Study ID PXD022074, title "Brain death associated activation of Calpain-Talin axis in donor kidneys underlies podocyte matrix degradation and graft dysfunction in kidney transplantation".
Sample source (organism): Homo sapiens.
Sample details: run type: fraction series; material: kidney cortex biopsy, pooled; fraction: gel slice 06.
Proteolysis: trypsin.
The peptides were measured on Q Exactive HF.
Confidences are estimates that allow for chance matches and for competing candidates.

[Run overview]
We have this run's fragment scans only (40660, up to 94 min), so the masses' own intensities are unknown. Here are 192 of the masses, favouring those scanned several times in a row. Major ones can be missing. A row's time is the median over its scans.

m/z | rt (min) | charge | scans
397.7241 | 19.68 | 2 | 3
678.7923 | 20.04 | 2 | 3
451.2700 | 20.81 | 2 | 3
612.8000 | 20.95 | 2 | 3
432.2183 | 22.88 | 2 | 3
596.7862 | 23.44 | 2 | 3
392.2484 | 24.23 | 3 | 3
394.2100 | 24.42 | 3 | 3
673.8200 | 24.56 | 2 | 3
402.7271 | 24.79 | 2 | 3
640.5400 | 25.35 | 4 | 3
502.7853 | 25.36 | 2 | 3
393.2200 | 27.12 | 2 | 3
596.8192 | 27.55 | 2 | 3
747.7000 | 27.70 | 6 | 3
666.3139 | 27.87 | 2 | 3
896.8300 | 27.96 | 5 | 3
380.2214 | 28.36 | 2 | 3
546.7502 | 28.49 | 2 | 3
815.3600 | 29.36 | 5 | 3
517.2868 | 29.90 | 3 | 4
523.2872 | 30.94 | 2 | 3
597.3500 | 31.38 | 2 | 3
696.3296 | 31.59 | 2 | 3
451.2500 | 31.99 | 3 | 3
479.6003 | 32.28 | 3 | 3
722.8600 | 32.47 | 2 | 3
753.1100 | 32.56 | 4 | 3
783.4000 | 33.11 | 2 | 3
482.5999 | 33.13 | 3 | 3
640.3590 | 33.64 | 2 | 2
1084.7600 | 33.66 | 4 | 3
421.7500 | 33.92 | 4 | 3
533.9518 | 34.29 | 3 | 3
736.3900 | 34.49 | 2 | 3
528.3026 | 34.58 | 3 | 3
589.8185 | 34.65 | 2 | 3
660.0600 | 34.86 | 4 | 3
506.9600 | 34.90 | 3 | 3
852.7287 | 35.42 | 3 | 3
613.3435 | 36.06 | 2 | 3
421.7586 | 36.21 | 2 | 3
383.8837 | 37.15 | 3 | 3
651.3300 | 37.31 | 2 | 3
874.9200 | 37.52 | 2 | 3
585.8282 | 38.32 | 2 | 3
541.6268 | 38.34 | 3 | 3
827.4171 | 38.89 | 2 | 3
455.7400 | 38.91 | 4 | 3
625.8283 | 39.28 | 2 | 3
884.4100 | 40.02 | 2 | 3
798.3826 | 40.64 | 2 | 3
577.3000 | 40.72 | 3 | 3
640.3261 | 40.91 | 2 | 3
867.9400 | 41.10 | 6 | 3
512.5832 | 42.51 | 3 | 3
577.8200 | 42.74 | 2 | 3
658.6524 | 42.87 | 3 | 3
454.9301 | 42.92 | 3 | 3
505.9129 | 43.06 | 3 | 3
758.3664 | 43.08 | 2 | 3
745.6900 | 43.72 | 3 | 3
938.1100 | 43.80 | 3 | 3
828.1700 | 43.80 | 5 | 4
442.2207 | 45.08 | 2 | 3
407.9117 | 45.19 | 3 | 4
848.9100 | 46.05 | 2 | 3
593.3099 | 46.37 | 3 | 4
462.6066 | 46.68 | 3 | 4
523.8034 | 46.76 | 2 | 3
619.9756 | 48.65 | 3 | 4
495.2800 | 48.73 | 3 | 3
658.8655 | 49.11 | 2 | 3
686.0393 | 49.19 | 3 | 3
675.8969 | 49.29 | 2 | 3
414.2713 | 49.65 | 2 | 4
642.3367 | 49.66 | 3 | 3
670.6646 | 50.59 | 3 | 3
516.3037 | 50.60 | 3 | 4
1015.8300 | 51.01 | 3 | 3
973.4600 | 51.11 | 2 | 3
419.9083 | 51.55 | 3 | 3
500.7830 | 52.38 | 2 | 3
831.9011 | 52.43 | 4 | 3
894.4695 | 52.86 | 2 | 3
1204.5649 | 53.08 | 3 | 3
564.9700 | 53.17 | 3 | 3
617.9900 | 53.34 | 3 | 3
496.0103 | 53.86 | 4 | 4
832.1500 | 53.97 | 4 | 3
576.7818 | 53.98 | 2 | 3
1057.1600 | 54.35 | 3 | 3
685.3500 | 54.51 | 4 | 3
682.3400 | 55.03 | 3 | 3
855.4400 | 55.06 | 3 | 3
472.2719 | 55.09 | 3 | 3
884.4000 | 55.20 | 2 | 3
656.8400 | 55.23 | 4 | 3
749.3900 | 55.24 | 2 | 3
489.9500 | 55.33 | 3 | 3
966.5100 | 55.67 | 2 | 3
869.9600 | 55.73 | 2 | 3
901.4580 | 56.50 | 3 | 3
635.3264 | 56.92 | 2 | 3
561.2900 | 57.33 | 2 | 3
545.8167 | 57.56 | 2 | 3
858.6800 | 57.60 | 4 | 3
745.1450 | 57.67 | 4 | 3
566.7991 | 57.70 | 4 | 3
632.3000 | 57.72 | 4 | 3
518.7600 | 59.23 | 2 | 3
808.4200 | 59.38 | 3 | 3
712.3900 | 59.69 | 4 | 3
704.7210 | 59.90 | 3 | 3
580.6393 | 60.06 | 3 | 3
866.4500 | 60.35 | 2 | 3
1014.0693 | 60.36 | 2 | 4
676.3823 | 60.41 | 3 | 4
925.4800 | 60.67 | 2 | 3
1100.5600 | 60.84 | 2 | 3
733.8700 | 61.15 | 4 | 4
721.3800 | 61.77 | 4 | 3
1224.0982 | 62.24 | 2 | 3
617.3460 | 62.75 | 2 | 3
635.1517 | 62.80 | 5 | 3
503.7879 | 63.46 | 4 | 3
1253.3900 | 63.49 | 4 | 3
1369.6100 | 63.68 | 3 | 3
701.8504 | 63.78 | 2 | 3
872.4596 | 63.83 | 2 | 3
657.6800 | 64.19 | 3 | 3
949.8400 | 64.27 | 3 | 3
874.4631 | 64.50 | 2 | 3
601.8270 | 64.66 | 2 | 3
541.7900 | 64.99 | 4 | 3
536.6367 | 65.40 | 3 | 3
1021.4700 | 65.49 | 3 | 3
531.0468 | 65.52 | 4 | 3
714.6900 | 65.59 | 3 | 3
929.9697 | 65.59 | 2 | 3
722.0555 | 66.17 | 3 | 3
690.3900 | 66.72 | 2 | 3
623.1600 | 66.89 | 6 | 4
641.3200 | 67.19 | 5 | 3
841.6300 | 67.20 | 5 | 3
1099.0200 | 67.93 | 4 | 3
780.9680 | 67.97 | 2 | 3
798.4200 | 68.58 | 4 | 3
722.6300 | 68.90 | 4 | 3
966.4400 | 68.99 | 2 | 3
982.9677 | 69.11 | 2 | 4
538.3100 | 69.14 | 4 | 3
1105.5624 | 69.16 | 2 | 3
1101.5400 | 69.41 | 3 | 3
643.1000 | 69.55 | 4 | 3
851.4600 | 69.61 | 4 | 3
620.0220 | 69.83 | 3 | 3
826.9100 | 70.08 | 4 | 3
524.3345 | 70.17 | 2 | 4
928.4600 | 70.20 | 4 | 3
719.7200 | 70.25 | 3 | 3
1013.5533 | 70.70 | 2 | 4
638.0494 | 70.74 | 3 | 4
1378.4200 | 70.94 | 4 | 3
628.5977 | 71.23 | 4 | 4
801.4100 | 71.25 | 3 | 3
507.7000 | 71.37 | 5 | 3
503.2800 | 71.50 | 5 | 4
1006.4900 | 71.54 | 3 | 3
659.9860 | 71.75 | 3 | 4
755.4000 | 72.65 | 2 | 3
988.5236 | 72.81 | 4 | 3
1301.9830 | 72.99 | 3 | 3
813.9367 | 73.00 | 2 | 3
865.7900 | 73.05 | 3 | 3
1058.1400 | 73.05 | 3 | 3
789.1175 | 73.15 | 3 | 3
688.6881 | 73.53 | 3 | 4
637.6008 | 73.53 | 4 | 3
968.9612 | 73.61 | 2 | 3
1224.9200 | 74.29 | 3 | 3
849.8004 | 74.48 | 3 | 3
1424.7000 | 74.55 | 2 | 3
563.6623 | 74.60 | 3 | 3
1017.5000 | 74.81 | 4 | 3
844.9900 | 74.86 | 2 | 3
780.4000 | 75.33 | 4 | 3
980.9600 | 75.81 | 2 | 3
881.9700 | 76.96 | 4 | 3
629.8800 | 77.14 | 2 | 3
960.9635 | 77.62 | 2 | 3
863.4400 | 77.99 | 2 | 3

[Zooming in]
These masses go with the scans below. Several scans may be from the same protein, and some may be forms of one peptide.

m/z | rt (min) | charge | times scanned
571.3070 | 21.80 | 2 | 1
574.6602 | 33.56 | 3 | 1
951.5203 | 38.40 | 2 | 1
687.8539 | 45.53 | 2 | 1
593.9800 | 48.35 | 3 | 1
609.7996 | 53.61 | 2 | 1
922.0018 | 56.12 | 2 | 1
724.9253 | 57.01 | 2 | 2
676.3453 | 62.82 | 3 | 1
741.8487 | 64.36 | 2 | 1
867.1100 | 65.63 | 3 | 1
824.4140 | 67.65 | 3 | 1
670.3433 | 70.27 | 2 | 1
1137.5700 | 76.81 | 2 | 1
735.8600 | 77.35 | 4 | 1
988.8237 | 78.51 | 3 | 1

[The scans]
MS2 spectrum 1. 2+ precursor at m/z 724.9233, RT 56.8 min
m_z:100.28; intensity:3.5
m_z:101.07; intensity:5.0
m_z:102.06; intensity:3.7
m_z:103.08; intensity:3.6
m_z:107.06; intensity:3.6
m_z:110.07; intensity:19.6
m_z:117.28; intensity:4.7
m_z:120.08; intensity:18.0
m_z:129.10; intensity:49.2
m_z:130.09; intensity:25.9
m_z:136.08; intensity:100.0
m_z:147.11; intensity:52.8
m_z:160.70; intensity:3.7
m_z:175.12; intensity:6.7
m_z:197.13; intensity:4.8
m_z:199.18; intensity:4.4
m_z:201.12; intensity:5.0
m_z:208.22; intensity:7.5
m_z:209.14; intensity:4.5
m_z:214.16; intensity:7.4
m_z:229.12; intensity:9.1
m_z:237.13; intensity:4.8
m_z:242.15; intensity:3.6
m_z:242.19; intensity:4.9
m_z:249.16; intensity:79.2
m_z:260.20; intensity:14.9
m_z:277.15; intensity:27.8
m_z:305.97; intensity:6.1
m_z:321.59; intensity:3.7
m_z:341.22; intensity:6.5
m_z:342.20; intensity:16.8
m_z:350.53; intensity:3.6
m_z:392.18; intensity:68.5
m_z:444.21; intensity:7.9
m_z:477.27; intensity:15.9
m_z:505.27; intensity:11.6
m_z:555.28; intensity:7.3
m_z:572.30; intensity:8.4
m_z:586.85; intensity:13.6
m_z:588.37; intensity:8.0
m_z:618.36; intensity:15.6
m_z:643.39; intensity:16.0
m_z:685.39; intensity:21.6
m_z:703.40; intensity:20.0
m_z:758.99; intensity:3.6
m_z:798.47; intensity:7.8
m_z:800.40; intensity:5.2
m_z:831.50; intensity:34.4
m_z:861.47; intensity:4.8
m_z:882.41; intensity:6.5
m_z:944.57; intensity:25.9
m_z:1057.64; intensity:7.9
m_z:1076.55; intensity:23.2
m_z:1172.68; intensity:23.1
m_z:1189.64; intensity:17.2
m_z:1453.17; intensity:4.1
Labelled peaks: y1 = 147.11; y2 = 260.20; y5 = 588.37; y6 = 703.40; y7 = 831.50; y8 = 944.57; y9 = 1057.64; y10 = 1172.68; y10++ = 586.85; y11++ = 643.39; b2 = 277.15; b3 = 392.18; b4 = 505.27; b5 = 618.36; b7 = 861.47; b9 = 1076.55; b10 = 1189.64; y1-H2O = 129.10; y1-NH3 = 130.09; y2-H2O = 242.19; y6-H2O = 685.39; a2 = 249.16; a4 = 477.27; int. LD-CO = 201.12; int. LD = 229.12; int. NLI = 341.22; int. LDL = 342.20; int. DTNL = 444.21; immonium Y = 136.08
Peptide candidates:
1. YLDLLKDTNLIK | secure, 99%

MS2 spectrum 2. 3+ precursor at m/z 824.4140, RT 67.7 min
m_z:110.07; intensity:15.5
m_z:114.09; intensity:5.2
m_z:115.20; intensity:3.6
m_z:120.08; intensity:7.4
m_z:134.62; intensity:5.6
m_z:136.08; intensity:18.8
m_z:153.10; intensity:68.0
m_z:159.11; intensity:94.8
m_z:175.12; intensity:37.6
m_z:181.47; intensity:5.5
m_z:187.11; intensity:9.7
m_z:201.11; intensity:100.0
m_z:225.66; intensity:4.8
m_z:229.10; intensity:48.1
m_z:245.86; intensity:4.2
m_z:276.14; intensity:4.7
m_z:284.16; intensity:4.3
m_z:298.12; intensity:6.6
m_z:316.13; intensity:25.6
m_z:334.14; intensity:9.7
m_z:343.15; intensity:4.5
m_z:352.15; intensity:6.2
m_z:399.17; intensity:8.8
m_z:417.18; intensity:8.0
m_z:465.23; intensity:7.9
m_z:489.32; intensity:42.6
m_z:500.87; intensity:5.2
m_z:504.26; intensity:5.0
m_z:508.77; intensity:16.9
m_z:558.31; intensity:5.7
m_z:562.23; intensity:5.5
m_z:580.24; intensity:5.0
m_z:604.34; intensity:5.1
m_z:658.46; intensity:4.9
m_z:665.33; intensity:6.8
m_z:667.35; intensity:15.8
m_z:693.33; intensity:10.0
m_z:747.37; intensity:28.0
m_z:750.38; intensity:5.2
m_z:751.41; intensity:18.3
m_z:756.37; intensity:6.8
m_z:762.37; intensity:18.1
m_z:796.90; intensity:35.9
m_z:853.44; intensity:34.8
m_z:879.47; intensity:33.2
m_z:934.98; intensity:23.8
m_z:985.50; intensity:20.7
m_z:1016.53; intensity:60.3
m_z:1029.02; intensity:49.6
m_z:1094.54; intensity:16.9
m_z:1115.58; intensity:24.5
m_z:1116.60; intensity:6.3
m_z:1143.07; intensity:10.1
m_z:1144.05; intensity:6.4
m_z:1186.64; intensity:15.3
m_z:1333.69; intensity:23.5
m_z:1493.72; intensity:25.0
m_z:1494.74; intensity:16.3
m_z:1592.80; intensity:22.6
Labelled peaks: y1 = 175.12; y4 = 489.32; y5 = 604.34; y6 = 751.41; y7 = 879.47; y8 = 1016.53; y8++ = 508.77; y9 = 1115.58; y9++ = 558.31; y10 = 1186.64; y11 = 1333.69; y11++ = 667.35; y12 = 1493.72; y12++ = 747.37; y13 = 1592.80; y13++ = 796.90; y14++ = 853.44; y15++ = 934.98; y16++ = 985.50; y17++ = 1029.02; y18++ = 1094.54; y19++ = 1143.07; y19+++ = 762.37; b2 = 187.11; b3 = 284.16; a2 = 159.11; int. PM-CO = 201.11; int. PM = 229.10; int. QF = 276.14; int. PMS-H2O = 298.12; int. PMS = 316.13; int. STY-H2O = 334.14; int. STY = 352.15; int. PMST = 417.18; int. STYL = 465.23; int. PMSTY = 580.24; int. PMSTYL = 693.33; immonium H = 110.07; immonium F = 120.08; immonium Y = 136.08
Peptide candidates:
1. SVPMSTYLVC[+57.0215]FAVHQFDSVKR | secure, 99%

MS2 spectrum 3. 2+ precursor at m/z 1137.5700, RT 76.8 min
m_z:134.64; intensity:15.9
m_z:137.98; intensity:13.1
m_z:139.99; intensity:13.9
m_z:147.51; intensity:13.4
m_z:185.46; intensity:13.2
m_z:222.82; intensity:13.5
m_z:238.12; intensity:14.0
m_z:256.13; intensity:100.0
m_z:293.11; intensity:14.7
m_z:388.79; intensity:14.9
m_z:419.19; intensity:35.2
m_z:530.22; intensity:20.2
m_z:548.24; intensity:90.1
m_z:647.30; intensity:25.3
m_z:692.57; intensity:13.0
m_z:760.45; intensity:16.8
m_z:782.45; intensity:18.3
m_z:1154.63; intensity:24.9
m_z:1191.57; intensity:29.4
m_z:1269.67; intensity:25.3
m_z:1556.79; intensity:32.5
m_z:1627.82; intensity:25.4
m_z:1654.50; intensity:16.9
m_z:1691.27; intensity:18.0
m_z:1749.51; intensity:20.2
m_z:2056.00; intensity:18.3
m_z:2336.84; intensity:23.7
Labelled peaks: y7 = 782.45; y11 = 1154.63; y12 = 1269.67; y14 = 1556.79; y15 = 1627.82; b2 = 256.13; b3 = 419.19; b4 = 548.24; b5 = 647.30; b2-H2O = 238.12; b4-H2O = 530.22; int. YE = 293.11
Peptide candidates:
1. [+42.0106]-VNYEVATWDSIATALSLNHK | uncertain, 40%
2. none of these | uncertain, 60%

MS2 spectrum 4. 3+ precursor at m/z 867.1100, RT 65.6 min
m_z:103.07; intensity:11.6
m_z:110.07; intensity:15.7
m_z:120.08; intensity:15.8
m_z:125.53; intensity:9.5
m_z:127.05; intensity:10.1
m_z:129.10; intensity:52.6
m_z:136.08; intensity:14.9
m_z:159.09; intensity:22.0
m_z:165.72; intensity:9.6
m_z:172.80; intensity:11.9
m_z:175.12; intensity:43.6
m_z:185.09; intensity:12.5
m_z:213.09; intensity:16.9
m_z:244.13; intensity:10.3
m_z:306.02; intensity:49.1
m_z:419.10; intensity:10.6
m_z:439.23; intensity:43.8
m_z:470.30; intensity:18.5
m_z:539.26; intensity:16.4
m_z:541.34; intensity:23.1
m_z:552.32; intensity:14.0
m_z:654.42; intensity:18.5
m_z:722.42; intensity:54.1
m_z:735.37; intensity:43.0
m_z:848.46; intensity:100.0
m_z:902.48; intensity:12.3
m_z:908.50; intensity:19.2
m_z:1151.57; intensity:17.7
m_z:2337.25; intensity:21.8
Labelled peaks: y1 = 175.12; y3 = 439.23; y4 = 552.32; y6 = 722.42; y7 = 908.50; y9 = 1151.57; b4 = 470.30; b5 = 541.34; b6 = 654.42; int. PD-CO = 185.09; int. PD = 213.09; int. DK = 244.13; immonium F = 120.08; immonium Y = 136.08; immonium W = 159.09
Peptide candidates:
1. LDKIAIPDFGTGAM[+15.9949]ENWGLITYR as its M+2 isotope | favoured, 80%
2. LDKIAIP[+15.9949]DFGTGAMENWGLITYR as its M+2 isotope | outside chance, 5%
These differ only in where the modification sits.

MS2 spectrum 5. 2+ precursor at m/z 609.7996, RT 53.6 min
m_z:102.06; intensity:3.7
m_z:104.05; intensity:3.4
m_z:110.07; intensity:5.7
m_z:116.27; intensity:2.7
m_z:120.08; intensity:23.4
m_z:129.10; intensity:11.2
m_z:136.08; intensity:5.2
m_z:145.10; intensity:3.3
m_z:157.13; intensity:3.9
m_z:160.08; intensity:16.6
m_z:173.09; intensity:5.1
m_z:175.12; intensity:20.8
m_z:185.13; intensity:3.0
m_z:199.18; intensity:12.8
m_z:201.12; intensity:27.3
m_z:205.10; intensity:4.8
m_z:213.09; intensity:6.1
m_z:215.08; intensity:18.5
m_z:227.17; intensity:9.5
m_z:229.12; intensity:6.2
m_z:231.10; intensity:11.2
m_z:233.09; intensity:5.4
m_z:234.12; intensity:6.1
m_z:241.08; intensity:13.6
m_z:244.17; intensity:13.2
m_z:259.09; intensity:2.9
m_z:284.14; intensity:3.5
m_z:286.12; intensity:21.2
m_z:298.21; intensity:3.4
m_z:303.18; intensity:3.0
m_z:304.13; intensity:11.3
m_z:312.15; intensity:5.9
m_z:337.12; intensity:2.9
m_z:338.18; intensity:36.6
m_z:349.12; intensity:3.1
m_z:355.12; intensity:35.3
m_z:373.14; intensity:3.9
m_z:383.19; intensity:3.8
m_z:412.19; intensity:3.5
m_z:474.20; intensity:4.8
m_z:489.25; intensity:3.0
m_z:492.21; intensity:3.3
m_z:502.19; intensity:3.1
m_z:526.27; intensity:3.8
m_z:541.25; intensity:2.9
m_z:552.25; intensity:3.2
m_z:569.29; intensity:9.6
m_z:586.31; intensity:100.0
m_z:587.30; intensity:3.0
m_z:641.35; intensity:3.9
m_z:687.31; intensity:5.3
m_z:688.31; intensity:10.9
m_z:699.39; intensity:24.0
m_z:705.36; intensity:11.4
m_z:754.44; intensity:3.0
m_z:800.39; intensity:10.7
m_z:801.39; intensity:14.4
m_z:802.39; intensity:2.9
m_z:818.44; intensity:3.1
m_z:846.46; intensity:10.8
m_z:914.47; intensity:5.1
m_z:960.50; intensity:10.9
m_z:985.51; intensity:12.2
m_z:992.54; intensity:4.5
Labelled peaks: y1 = 175.12; y2 = 303.18; y3 = 489.25; y4 = 586.31; y5 = 699.39; y6 = 846.46; y7 = 960.50; b2 = 259.09; y4-NH3 = 569.29; b2-H2O = 241.08; b3-H2O = 355.12; b4-H2O = 502.19; a1 = 102.06; a2 = 231.10; int. PW = 284.14; immonium F = 120.08
Peptide candidates:
1. EENFLPWQR | secure, 99%

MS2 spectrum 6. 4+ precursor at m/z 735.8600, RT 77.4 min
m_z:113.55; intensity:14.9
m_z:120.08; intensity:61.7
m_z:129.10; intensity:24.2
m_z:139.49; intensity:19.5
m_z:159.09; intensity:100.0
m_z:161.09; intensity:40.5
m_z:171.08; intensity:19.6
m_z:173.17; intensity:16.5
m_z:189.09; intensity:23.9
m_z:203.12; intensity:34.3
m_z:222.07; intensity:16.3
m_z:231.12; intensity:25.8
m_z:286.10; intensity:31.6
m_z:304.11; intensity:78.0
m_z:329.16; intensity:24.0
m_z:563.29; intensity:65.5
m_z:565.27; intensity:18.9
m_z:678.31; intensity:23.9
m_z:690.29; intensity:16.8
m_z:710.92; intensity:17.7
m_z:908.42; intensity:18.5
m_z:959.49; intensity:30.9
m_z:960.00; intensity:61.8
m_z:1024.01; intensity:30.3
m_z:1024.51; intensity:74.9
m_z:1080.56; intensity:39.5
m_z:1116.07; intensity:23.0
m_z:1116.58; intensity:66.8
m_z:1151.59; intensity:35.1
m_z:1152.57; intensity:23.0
Labelled peaks: y4 = 563.29; y5 = 678.31; y7 = 908.42; y16++ = 959.49; y17++ = 1024.01; y18++ = 1080.56; y19++ = 1116.07; y20++ = 1151.59; b2 = 189.09; b3 = 304.11; b2-H2O = 171.08; b3-H2O = 286.10; b6-H2O = 690.29; a2 = 161.09; int. VM-CO = 203.12; int. VM = 231.12; int. WAA = 329.16; immonium F = 120.08; immonium W = 159.09; y17++ isotope = 1024.51; y19++ isotope = 1116.58
Peptide candidates:
1. TSDFWAALEEASRLPVKEVMDTWTR as its M+2 isotope | probable, 90%

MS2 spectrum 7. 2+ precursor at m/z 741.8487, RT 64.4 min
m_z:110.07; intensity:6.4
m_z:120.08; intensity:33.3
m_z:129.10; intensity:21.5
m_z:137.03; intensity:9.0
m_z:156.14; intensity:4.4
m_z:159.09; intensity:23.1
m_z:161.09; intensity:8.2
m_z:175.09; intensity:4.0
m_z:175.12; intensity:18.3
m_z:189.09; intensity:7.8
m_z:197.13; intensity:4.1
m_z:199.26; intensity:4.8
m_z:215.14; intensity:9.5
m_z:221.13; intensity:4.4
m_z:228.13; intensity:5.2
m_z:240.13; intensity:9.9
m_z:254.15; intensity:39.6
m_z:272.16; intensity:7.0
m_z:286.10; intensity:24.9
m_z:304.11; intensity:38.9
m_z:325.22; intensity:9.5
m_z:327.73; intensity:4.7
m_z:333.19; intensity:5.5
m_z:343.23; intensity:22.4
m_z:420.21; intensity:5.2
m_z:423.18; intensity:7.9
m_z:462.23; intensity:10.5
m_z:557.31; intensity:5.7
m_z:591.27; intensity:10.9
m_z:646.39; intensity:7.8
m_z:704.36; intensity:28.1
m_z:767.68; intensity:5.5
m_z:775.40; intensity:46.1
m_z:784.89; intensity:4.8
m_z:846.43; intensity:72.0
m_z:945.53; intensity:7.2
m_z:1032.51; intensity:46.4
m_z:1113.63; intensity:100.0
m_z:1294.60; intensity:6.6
Labelled peaks: y1 = 175.12; y3 = 333.19; y4 = 462.23; y5 = 591.27; y6 = 704.36; y7 = 775.40; y8 = 846.43; y9 = 1032.51; y11 = 1294.60; b2 = 189.09; b3 = 304.11; b3-H2O = 286.10; a2 = 161.09; immonium F = 120.08; immonium W = 159.09
Peptide candidates:
1. TSDFWAALEEASR | secure, 99%

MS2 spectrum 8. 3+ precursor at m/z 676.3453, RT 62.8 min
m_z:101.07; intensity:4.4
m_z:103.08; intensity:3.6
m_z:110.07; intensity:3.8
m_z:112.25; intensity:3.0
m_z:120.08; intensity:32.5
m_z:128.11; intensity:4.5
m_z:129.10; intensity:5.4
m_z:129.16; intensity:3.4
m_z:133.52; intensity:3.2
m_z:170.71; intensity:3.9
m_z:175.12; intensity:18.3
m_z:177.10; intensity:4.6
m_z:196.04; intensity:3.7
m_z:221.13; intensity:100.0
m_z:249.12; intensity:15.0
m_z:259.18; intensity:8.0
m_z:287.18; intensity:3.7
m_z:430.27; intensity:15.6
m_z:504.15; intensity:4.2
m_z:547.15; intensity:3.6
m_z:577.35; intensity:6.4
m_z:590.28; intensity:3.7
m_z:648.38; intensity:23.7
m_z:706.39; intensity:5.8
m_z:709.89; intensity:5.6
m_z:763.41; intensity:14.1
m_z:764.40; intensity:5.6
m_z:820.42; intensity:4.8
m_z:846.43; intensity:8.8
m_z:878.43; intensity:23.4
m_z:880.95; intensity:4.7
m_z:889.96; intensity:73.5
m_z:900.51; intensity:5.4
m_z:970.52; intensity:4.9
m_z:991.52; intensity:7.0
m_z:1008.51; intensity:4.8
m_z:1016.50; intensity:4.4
Labelled peaks: y1 = 175.12; y4 = 430.27; y5 = 577.35; y6 = 648.38; y7 = 763.41; y8 = 878.43; y9 = 991.52; y13++ = 709.89; y16++ = 846.43; y17++ = 889.96; b2 = 249.12; y17-H2O++ = 880.95; a2 = 221.13; immonium F = 120.08
Peptide candidates:
1. TFSSADRASLIDDAFALAR | secure, 99%

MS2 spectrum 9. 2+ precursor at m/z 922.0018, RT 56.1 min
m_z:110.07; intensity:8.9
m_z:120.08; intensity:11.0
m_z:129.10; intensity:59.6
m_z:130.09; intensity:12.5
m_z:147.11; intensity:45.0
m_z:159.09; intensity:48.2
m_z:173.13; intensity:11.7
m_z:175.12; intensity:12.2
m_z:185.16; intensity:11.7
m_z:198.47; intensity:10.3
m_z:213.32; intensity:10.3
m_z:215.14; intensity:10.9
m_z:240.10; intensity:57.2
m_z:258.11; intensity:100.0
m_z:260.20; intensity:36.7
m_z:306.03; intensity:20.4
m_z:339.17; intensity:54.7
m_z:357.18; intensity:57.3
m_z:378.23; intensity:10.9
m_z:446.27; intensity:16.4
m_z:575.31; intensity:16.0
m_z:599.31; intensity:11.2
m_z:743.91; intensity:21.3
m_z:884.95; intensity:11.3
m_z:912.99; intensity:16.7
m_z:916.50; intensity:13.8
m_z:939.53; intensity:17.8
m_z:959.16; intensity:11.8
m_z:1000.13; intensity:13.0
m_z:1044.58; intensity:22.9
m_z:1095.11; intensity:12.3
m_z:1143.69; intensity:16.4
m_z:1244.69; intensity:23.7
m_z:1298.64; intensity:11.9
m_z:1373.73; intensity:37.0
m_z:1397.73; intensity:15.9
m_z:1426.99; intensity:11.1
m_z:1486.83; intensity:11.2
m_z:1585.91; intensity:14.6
Labelled peaks: y1 = 147.11; y2 = 260.20; y3 = 446.27; y4 = 575.31; y7 = 916.50; y8 = 1044.58; y10 = 1244.69; y11 = 1373.73; y12 = 1486.83; y12++ = 743.91; y13 = 1585.91; b2 = 258.11; b3 = 357.18; b5 = 599.31; b12 = 1397.73; y1-H2O = 129.10; y1-NH3 = 130.09; b2-H2O = 240.10; b3-H2O = 339.17; precursor-H2O++ = 912.99; immonium W = 159.09
Peptide candidates:
1. EQVLETVKNNIEWLK | secure, 99%

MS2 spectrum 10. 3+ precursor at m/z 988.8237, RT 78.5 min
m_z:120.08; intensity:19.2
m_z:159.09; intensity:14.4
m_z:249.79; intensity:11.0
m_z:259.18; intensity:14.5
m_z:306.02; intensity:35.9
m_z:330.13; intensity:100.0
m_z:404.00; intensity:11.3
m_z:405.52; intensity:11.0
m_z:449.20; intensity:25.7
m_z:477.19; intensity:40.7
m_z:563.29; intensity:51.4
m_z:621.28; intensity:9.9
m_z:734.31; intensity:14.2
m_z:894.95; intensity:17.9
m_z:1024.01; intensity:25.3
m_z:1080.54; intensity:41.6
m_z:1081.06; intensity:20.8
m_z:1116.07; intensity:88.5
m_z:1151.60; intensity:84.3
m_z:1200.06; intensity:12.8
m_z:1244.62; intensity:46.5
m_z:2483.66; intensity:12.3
Labelled peaks: y4 = 563.29; y17++ = 1024.01; y18++ = 1080.54; y19++ = 1116.07; y20++ = 1151.60; y21++ = 1244.62; b3 = 330.13; b4 = 477.19; b6 = 734.31; a4 = 449.20; immonium F = 120.08; immonium W = 159.09
Peptide candidates:
1. [+26.0157]-TSDFWAALEEASRLPVKEVMDTWTR | uncertain, 40%
2. none of these | uncertain, 60%

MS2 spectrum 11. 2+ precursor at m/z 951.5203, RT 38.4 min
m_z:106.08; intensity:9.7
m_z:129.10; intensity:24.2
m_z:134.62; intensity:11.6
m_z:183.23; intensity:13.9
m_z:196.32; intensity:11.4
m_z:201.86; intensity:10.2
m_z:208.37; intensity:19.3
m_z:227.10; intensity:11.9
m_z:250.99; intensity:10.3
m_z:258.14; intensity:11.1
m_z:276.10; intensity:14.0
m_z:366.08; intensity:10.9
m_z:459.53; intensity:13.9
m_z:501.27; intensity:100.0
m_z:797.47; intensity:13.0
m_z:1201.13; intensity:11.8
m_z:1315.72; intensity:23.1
Labelled peaks: y4 = 501.27; y11 = 1315.72; b8 = 797.47; y1-H2O = 129.10; y2-NH3 = 258.14; int. PE = 227.10
Peptide candidates:
1. ISNSGKPLTIYVQPEQK | uncertain, 60%
2. none of these | uncertain, 40%

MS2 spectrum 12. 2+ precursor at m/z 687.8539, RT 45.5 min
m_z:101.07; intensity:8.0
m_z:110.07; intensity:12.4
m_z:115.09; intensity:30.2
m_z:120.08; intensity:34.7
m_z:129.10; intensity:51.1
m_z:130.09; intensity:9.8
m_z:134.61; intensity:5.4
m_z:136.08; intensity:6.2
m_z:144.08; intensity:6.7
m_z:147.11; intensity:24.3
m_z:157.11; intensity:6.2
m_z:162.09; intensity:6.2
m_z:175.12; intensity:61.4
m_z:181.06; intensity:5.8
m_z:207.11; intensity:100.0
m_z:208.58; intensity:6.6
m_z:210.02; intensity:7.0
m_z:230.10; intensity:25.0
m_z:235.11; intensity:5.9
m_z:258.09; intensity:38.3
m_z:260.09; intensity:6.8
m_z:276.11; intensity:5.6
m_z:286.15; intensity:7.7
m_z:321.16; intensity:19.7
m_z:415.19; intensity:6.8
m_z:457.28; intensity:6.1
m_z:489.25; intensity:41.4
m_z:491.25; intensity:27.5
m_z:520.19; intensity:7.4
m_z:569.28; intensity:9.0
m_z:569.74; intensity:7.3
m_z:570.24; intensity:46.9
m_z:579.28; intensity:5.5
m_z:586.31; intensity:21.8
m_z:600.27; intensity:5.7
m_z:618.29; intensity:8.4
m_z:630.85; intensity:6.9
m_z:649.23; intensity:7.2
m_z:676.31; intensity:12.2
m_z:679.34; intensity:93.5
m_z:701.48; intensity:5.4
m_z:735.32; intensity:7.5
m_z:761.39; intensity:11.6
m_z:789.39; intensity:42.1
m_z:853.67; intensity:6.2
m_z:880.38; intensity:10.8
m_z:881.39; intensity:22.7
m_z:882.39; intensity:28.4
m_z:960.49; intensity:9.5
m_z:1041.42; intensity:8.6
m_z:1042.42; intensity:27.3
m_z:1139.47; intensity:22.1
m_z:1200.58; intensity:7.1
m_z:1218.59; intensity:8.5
Against scan 5, the neutral mass is about 156.11 Da heavier. The peaks in common include scan 5's y1, y3, y4 and y7. Shifted by that mass: that scan's b2 to 415.19 (b3 here).
Labelled peaks: y1 = 175.12; y3 = 489.25; y4 = 586.31; y7 = 960.49; y9 = 1218.59; b2 = 286.15; b3 = 415.19; b5 = 676.31; b6 = 789.39; b9 = 1200.58; y1-H2O = 157.11; y4-NH3 = 569.28; a6 = 761.39; precursor-NH3++ = 679.34; immonium Q = 101.07; immonium F = 120.08
Peptide candidates:
1. REENFLPWQR | probable, 90%

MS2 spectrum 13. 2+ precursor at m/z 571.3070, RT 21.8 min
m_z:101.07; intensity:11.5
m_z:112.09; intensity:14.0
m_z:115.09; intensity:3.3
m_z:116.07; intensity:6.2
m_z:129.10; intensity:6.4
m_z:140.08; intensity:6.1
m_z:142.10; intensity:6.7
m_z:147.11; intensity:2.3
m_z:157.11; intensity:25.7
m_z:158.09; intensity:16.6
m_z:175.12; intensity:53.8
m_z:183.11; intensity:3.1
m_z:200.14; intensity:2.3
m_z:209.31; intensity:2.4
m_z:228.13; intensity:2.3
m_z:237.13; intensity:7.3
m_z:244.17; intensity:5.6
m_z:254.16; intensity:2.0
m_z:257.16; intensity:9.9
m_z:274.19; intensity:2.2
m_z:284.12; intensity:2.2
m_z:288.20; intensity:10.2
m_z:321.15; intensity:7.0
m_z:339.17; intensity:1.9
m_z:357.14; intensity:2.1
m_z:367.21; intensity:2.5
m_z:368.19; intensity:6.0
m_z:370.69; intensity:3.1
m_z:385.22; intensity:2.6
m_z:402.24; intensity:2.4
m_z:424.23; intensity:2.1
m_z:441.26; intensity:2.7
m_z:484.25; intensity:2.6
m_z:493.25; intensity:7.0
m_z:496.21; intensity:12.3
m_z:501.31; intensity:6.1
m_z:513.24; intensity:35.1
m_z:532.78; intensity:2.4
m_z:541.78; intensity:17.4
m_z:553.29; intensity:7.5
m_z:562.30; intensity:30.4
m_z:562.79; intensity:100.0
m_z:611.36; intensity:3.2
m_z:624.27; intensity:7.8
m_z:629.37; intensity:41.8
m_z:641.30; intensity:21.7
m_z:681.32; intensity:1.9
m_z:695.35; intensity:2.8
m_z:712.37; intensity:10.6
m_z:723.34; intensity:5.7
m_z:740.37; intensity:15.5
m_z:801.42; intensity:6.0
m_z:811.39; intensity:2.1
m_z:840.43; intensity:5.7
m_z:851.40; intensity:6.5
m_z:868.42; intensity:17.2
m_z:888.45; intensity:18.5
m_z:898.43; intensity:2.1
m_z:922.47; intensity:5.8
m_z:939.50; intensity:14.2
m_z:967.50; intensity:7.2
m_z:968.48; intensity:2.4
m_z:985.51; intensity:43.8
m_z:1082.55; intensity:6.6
Labelled peaks: y1 = 175.12; y2 = 274.19; y3 = 402.24; y4 = 501.31; y5 = 629.37; y7 = 801.42; y8 = 888.45; y9 = 985.51; y9++ = 493.25; b2 = 254.16; b5 = 513.24; b6 = 641.30; b6++ = 321.15; b7 = 740.37; b7++ = 370.69; b8 = 868.42; b9 = 967.50; b9++ = 484.25; y1-H2O = 157.11; y1-NH3 = 158.09; y2-NH3 = 257.16; y3-NH3 = 385.22; y9-NH3 = 968.48; b2-NH3 = 237.13; b5-NH3 = 496.21; b6-NH3 = 624.27; b7-NH3 = 723.34; b8-NH3 = 851.40; a8 = 840.43; a9 = 939.50; precursor-H2O++ = 562.30; precursor-NH3++ = 562.79; int. QV-CO = 200.14; int. QV = 228.13; int. PSGD = 357.14; immonium Q = 101.07; immonium R-NH3 = 112.09
Peptide candidates:
1. RPSGDQVQVR | secure, 99%

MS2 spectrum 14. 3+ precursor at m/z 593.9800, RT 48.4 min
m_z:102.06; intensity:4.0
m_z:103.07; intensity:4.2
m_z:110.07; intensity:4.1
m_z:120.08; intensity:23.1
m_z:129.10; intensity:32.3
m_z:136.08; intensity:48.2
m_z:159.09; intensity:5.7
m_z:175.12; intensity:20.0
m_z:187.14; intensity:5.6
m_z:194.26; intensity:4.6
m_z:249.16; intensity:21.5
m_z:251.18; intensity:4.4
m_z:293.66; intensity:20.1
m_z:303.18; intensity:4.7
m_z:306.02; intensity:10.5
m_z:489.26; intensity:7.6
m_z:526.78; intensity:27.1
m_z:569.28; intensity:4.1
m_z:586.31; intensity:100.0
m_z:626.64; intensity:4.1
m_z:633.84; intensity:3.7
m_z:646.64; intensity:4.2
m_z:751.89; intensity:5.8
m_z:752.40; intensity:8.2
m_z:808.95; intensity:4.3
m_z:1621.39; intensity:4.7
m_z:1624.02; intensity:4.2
Labelled peaks: y1 = 175.12; y2 = 303.18; y3 = 489.26; y4 = 586.31; y4++ = 293.66; y11++ = 751.89; y4-NH3 = 569.28; a2 = 249.16; immonium E = 102.06; immonium F = 120.08; immonium Y = 136.08; immonium W = 159.09
Peptide candidates:
1. YLKREENFLPWQR as its M+1 isotope | uncertain, 50%
2. YLKREEN[+0.9840]FLPWQR | uncertain, 40%
A deamidated peptide is hard to tell from a heavier isotope of the unmodified one.

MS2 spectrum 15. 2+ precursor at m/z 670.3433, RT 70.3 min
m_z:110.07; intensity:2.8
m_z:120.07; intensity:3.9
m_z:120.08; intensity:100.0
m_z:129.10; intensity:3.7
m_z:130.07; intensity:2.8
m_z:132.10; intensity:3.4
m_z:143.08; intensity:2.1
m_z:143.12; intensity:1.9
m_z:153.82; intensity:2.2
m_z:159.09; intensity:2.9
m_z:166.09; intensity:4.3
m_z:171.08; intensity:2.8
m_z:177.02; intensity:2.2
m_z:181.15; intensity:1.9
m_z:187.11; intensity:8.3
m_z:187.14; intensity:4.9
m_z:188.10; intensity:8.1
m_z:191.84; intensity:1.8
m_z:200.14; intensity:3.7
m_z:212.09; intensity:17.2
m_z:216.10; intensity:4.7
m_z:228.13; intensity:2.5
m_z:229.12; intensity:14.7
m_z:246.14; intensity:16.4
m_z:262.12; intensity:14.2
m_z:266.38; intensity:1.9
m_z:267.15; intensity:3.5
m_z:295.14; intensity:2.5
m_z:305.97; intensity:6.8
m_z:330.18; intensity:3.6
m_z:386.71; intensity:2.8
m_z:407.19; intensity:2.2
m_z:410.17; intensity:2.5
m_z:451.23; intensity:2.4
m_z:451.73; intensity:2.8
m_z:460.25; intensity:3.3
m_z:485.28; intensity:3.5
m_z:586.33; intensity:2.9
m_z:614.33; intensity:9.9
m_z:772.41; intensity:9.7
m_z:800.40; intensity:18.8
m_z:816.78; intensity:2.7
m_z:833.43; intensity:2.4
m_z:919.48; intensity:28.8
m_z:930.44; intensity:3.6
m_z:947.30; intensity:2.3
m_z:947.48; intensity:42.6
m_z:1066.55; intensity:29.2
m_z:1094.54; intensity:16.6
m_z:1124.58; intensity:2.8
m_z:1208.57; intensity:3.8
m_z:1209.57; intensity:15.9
Labelled peaks: y1 = 132.10; y2 = 246.14; y8 = 1124.58; b2 = 216.10; b4 = 485.28; b5 = 614.33; b6 = 800.40; b7 = 947.48; b8 = 1094.54; b9 = 1208.57; y2-H2O = 228.13; y2-NH3 = 229.12; b7-NH3 = 930.44; a2 = 188.10; a5 = 586.33; a6 = 772.41; a7 = 919.48; a8 = 1066.55; int. FN = 262.12; int. FF-CO = 267.15; int. FF = 295.14; immonium F = 120.08; immonium W = 159.09
Peptide candidates:
1. NTIREWFFNL | secure, 99%

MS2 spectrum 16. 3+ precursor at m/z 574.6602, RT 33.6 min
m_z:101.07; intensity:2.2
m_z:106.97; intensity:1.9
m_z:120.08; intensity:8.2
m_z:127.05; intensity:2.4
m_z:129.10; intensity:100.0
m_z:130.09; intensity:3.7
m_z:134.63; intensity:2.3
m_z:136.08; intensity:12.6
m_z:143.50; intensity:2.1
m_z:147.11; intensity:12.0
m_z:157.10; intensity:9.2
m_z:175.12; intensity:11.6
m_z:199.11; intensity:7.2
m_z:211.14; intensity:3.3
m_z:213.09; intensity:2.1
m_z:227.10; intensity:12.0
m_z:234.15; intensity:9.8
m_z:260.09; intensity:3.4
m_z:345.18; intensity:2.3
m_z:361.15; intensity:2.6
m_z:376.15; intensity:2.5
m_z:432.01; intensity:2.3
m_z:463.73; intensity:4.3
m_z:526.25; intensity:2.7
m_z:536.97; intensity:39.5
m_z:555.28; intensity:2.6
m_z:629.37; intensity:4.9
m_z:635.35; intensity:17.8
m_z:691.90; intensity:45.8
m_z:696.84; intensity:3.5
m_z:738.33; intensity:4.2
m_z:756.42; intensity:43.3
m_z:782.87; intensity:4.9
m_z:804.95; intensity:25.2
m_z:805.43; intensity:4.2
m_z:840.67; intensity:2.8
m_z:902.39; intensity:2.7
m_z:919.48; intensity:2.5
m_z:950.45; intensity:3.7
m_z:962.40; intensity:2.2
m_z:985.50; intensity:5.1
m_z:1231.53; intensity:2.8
Compared with scan 13, this peptide measures about 580.36 Da heavier. Shared peaks include scan 13's y1, y5 and y9.
Labelled peaks: y1 = 175.12; y5 = 629.37; y9 = 985.50; y11++ = 635.35; y12++ = 691.90; y13++ = 756.42; y14++ = 804.95; y14+++ = 536.97; b2 = 211.14; int. SGD = 260.09; immonium Q = 101.07
Peptide candidates:
1. LPELKRPSGDQVQVR | secure, 99%

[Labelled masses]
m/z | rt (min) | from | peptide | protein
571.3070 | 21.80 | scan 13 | RPSGDQVQVR | ENPEP
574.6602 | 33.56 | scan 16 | LPELKRPSGDQVQVR | ENPEP
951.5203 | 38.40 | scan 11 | ISNSGKPLTIYVQPEQK (uncertain) | ENPEP, if the peptide is right
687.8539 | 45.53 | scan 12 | REENFLPWQR | ENPEP
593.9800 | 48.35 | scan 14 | YLKREENFLPWQR as its M+1 isotope (uncertain) | ENPEP
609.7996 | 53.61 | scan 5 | EENFLPWQR | ENPEP
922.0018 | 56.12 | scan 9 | EQVLETVKNNIEWLK | ENPEP
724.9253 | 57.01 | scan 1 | YLDLLKDTNLIK | ENPEP
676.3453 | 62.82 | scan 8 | TFSSADRASLIDDAFALAR | ENPEP
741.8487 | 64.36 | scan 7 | TSDFWAALEEASR | ENPEP
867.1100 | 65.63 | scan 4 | LDKIAIPDFGTGAM[+15.9949]ENWGLITYR as its M+2 isotope (site uncertain) | ENPEP
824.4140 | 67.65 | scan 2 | SVPMSTYLVC[+57.0215]FAVHQFDSVKR | ENPEP
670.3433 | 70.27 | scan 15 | NTIREWFFNL | ENPEP
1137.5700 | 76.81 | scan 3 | [+42.0106]-VNYEVATWDSIATALSLNHK (only a guess) | ENPEP, if the peptide is right
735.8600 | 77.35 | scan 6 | TSDFWAALEEASRLPVKEVMDTWTR as its M+2 isotope | ENPEP
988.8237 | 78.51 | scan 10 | [+26.0157]-TSDFWAALEEASRLPVKEVMDTWTR (only a guess) | ENPEP, if the peptide is right

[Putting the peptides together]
- Scans 1, 2, 4, 5, 6, 7, 8, 9, 12, 13, 14, 15 and 16: 13 peptides of Glutamyl aminopeptidase (ENPEP, Q07075). These scans cover residues 144-158, 279-299, 346-368, 516-540, 649-667, 682-694, 835-846, 926-940 and 944-953 of its 957 residues. Scans 3, 10 and 11 may belong here too.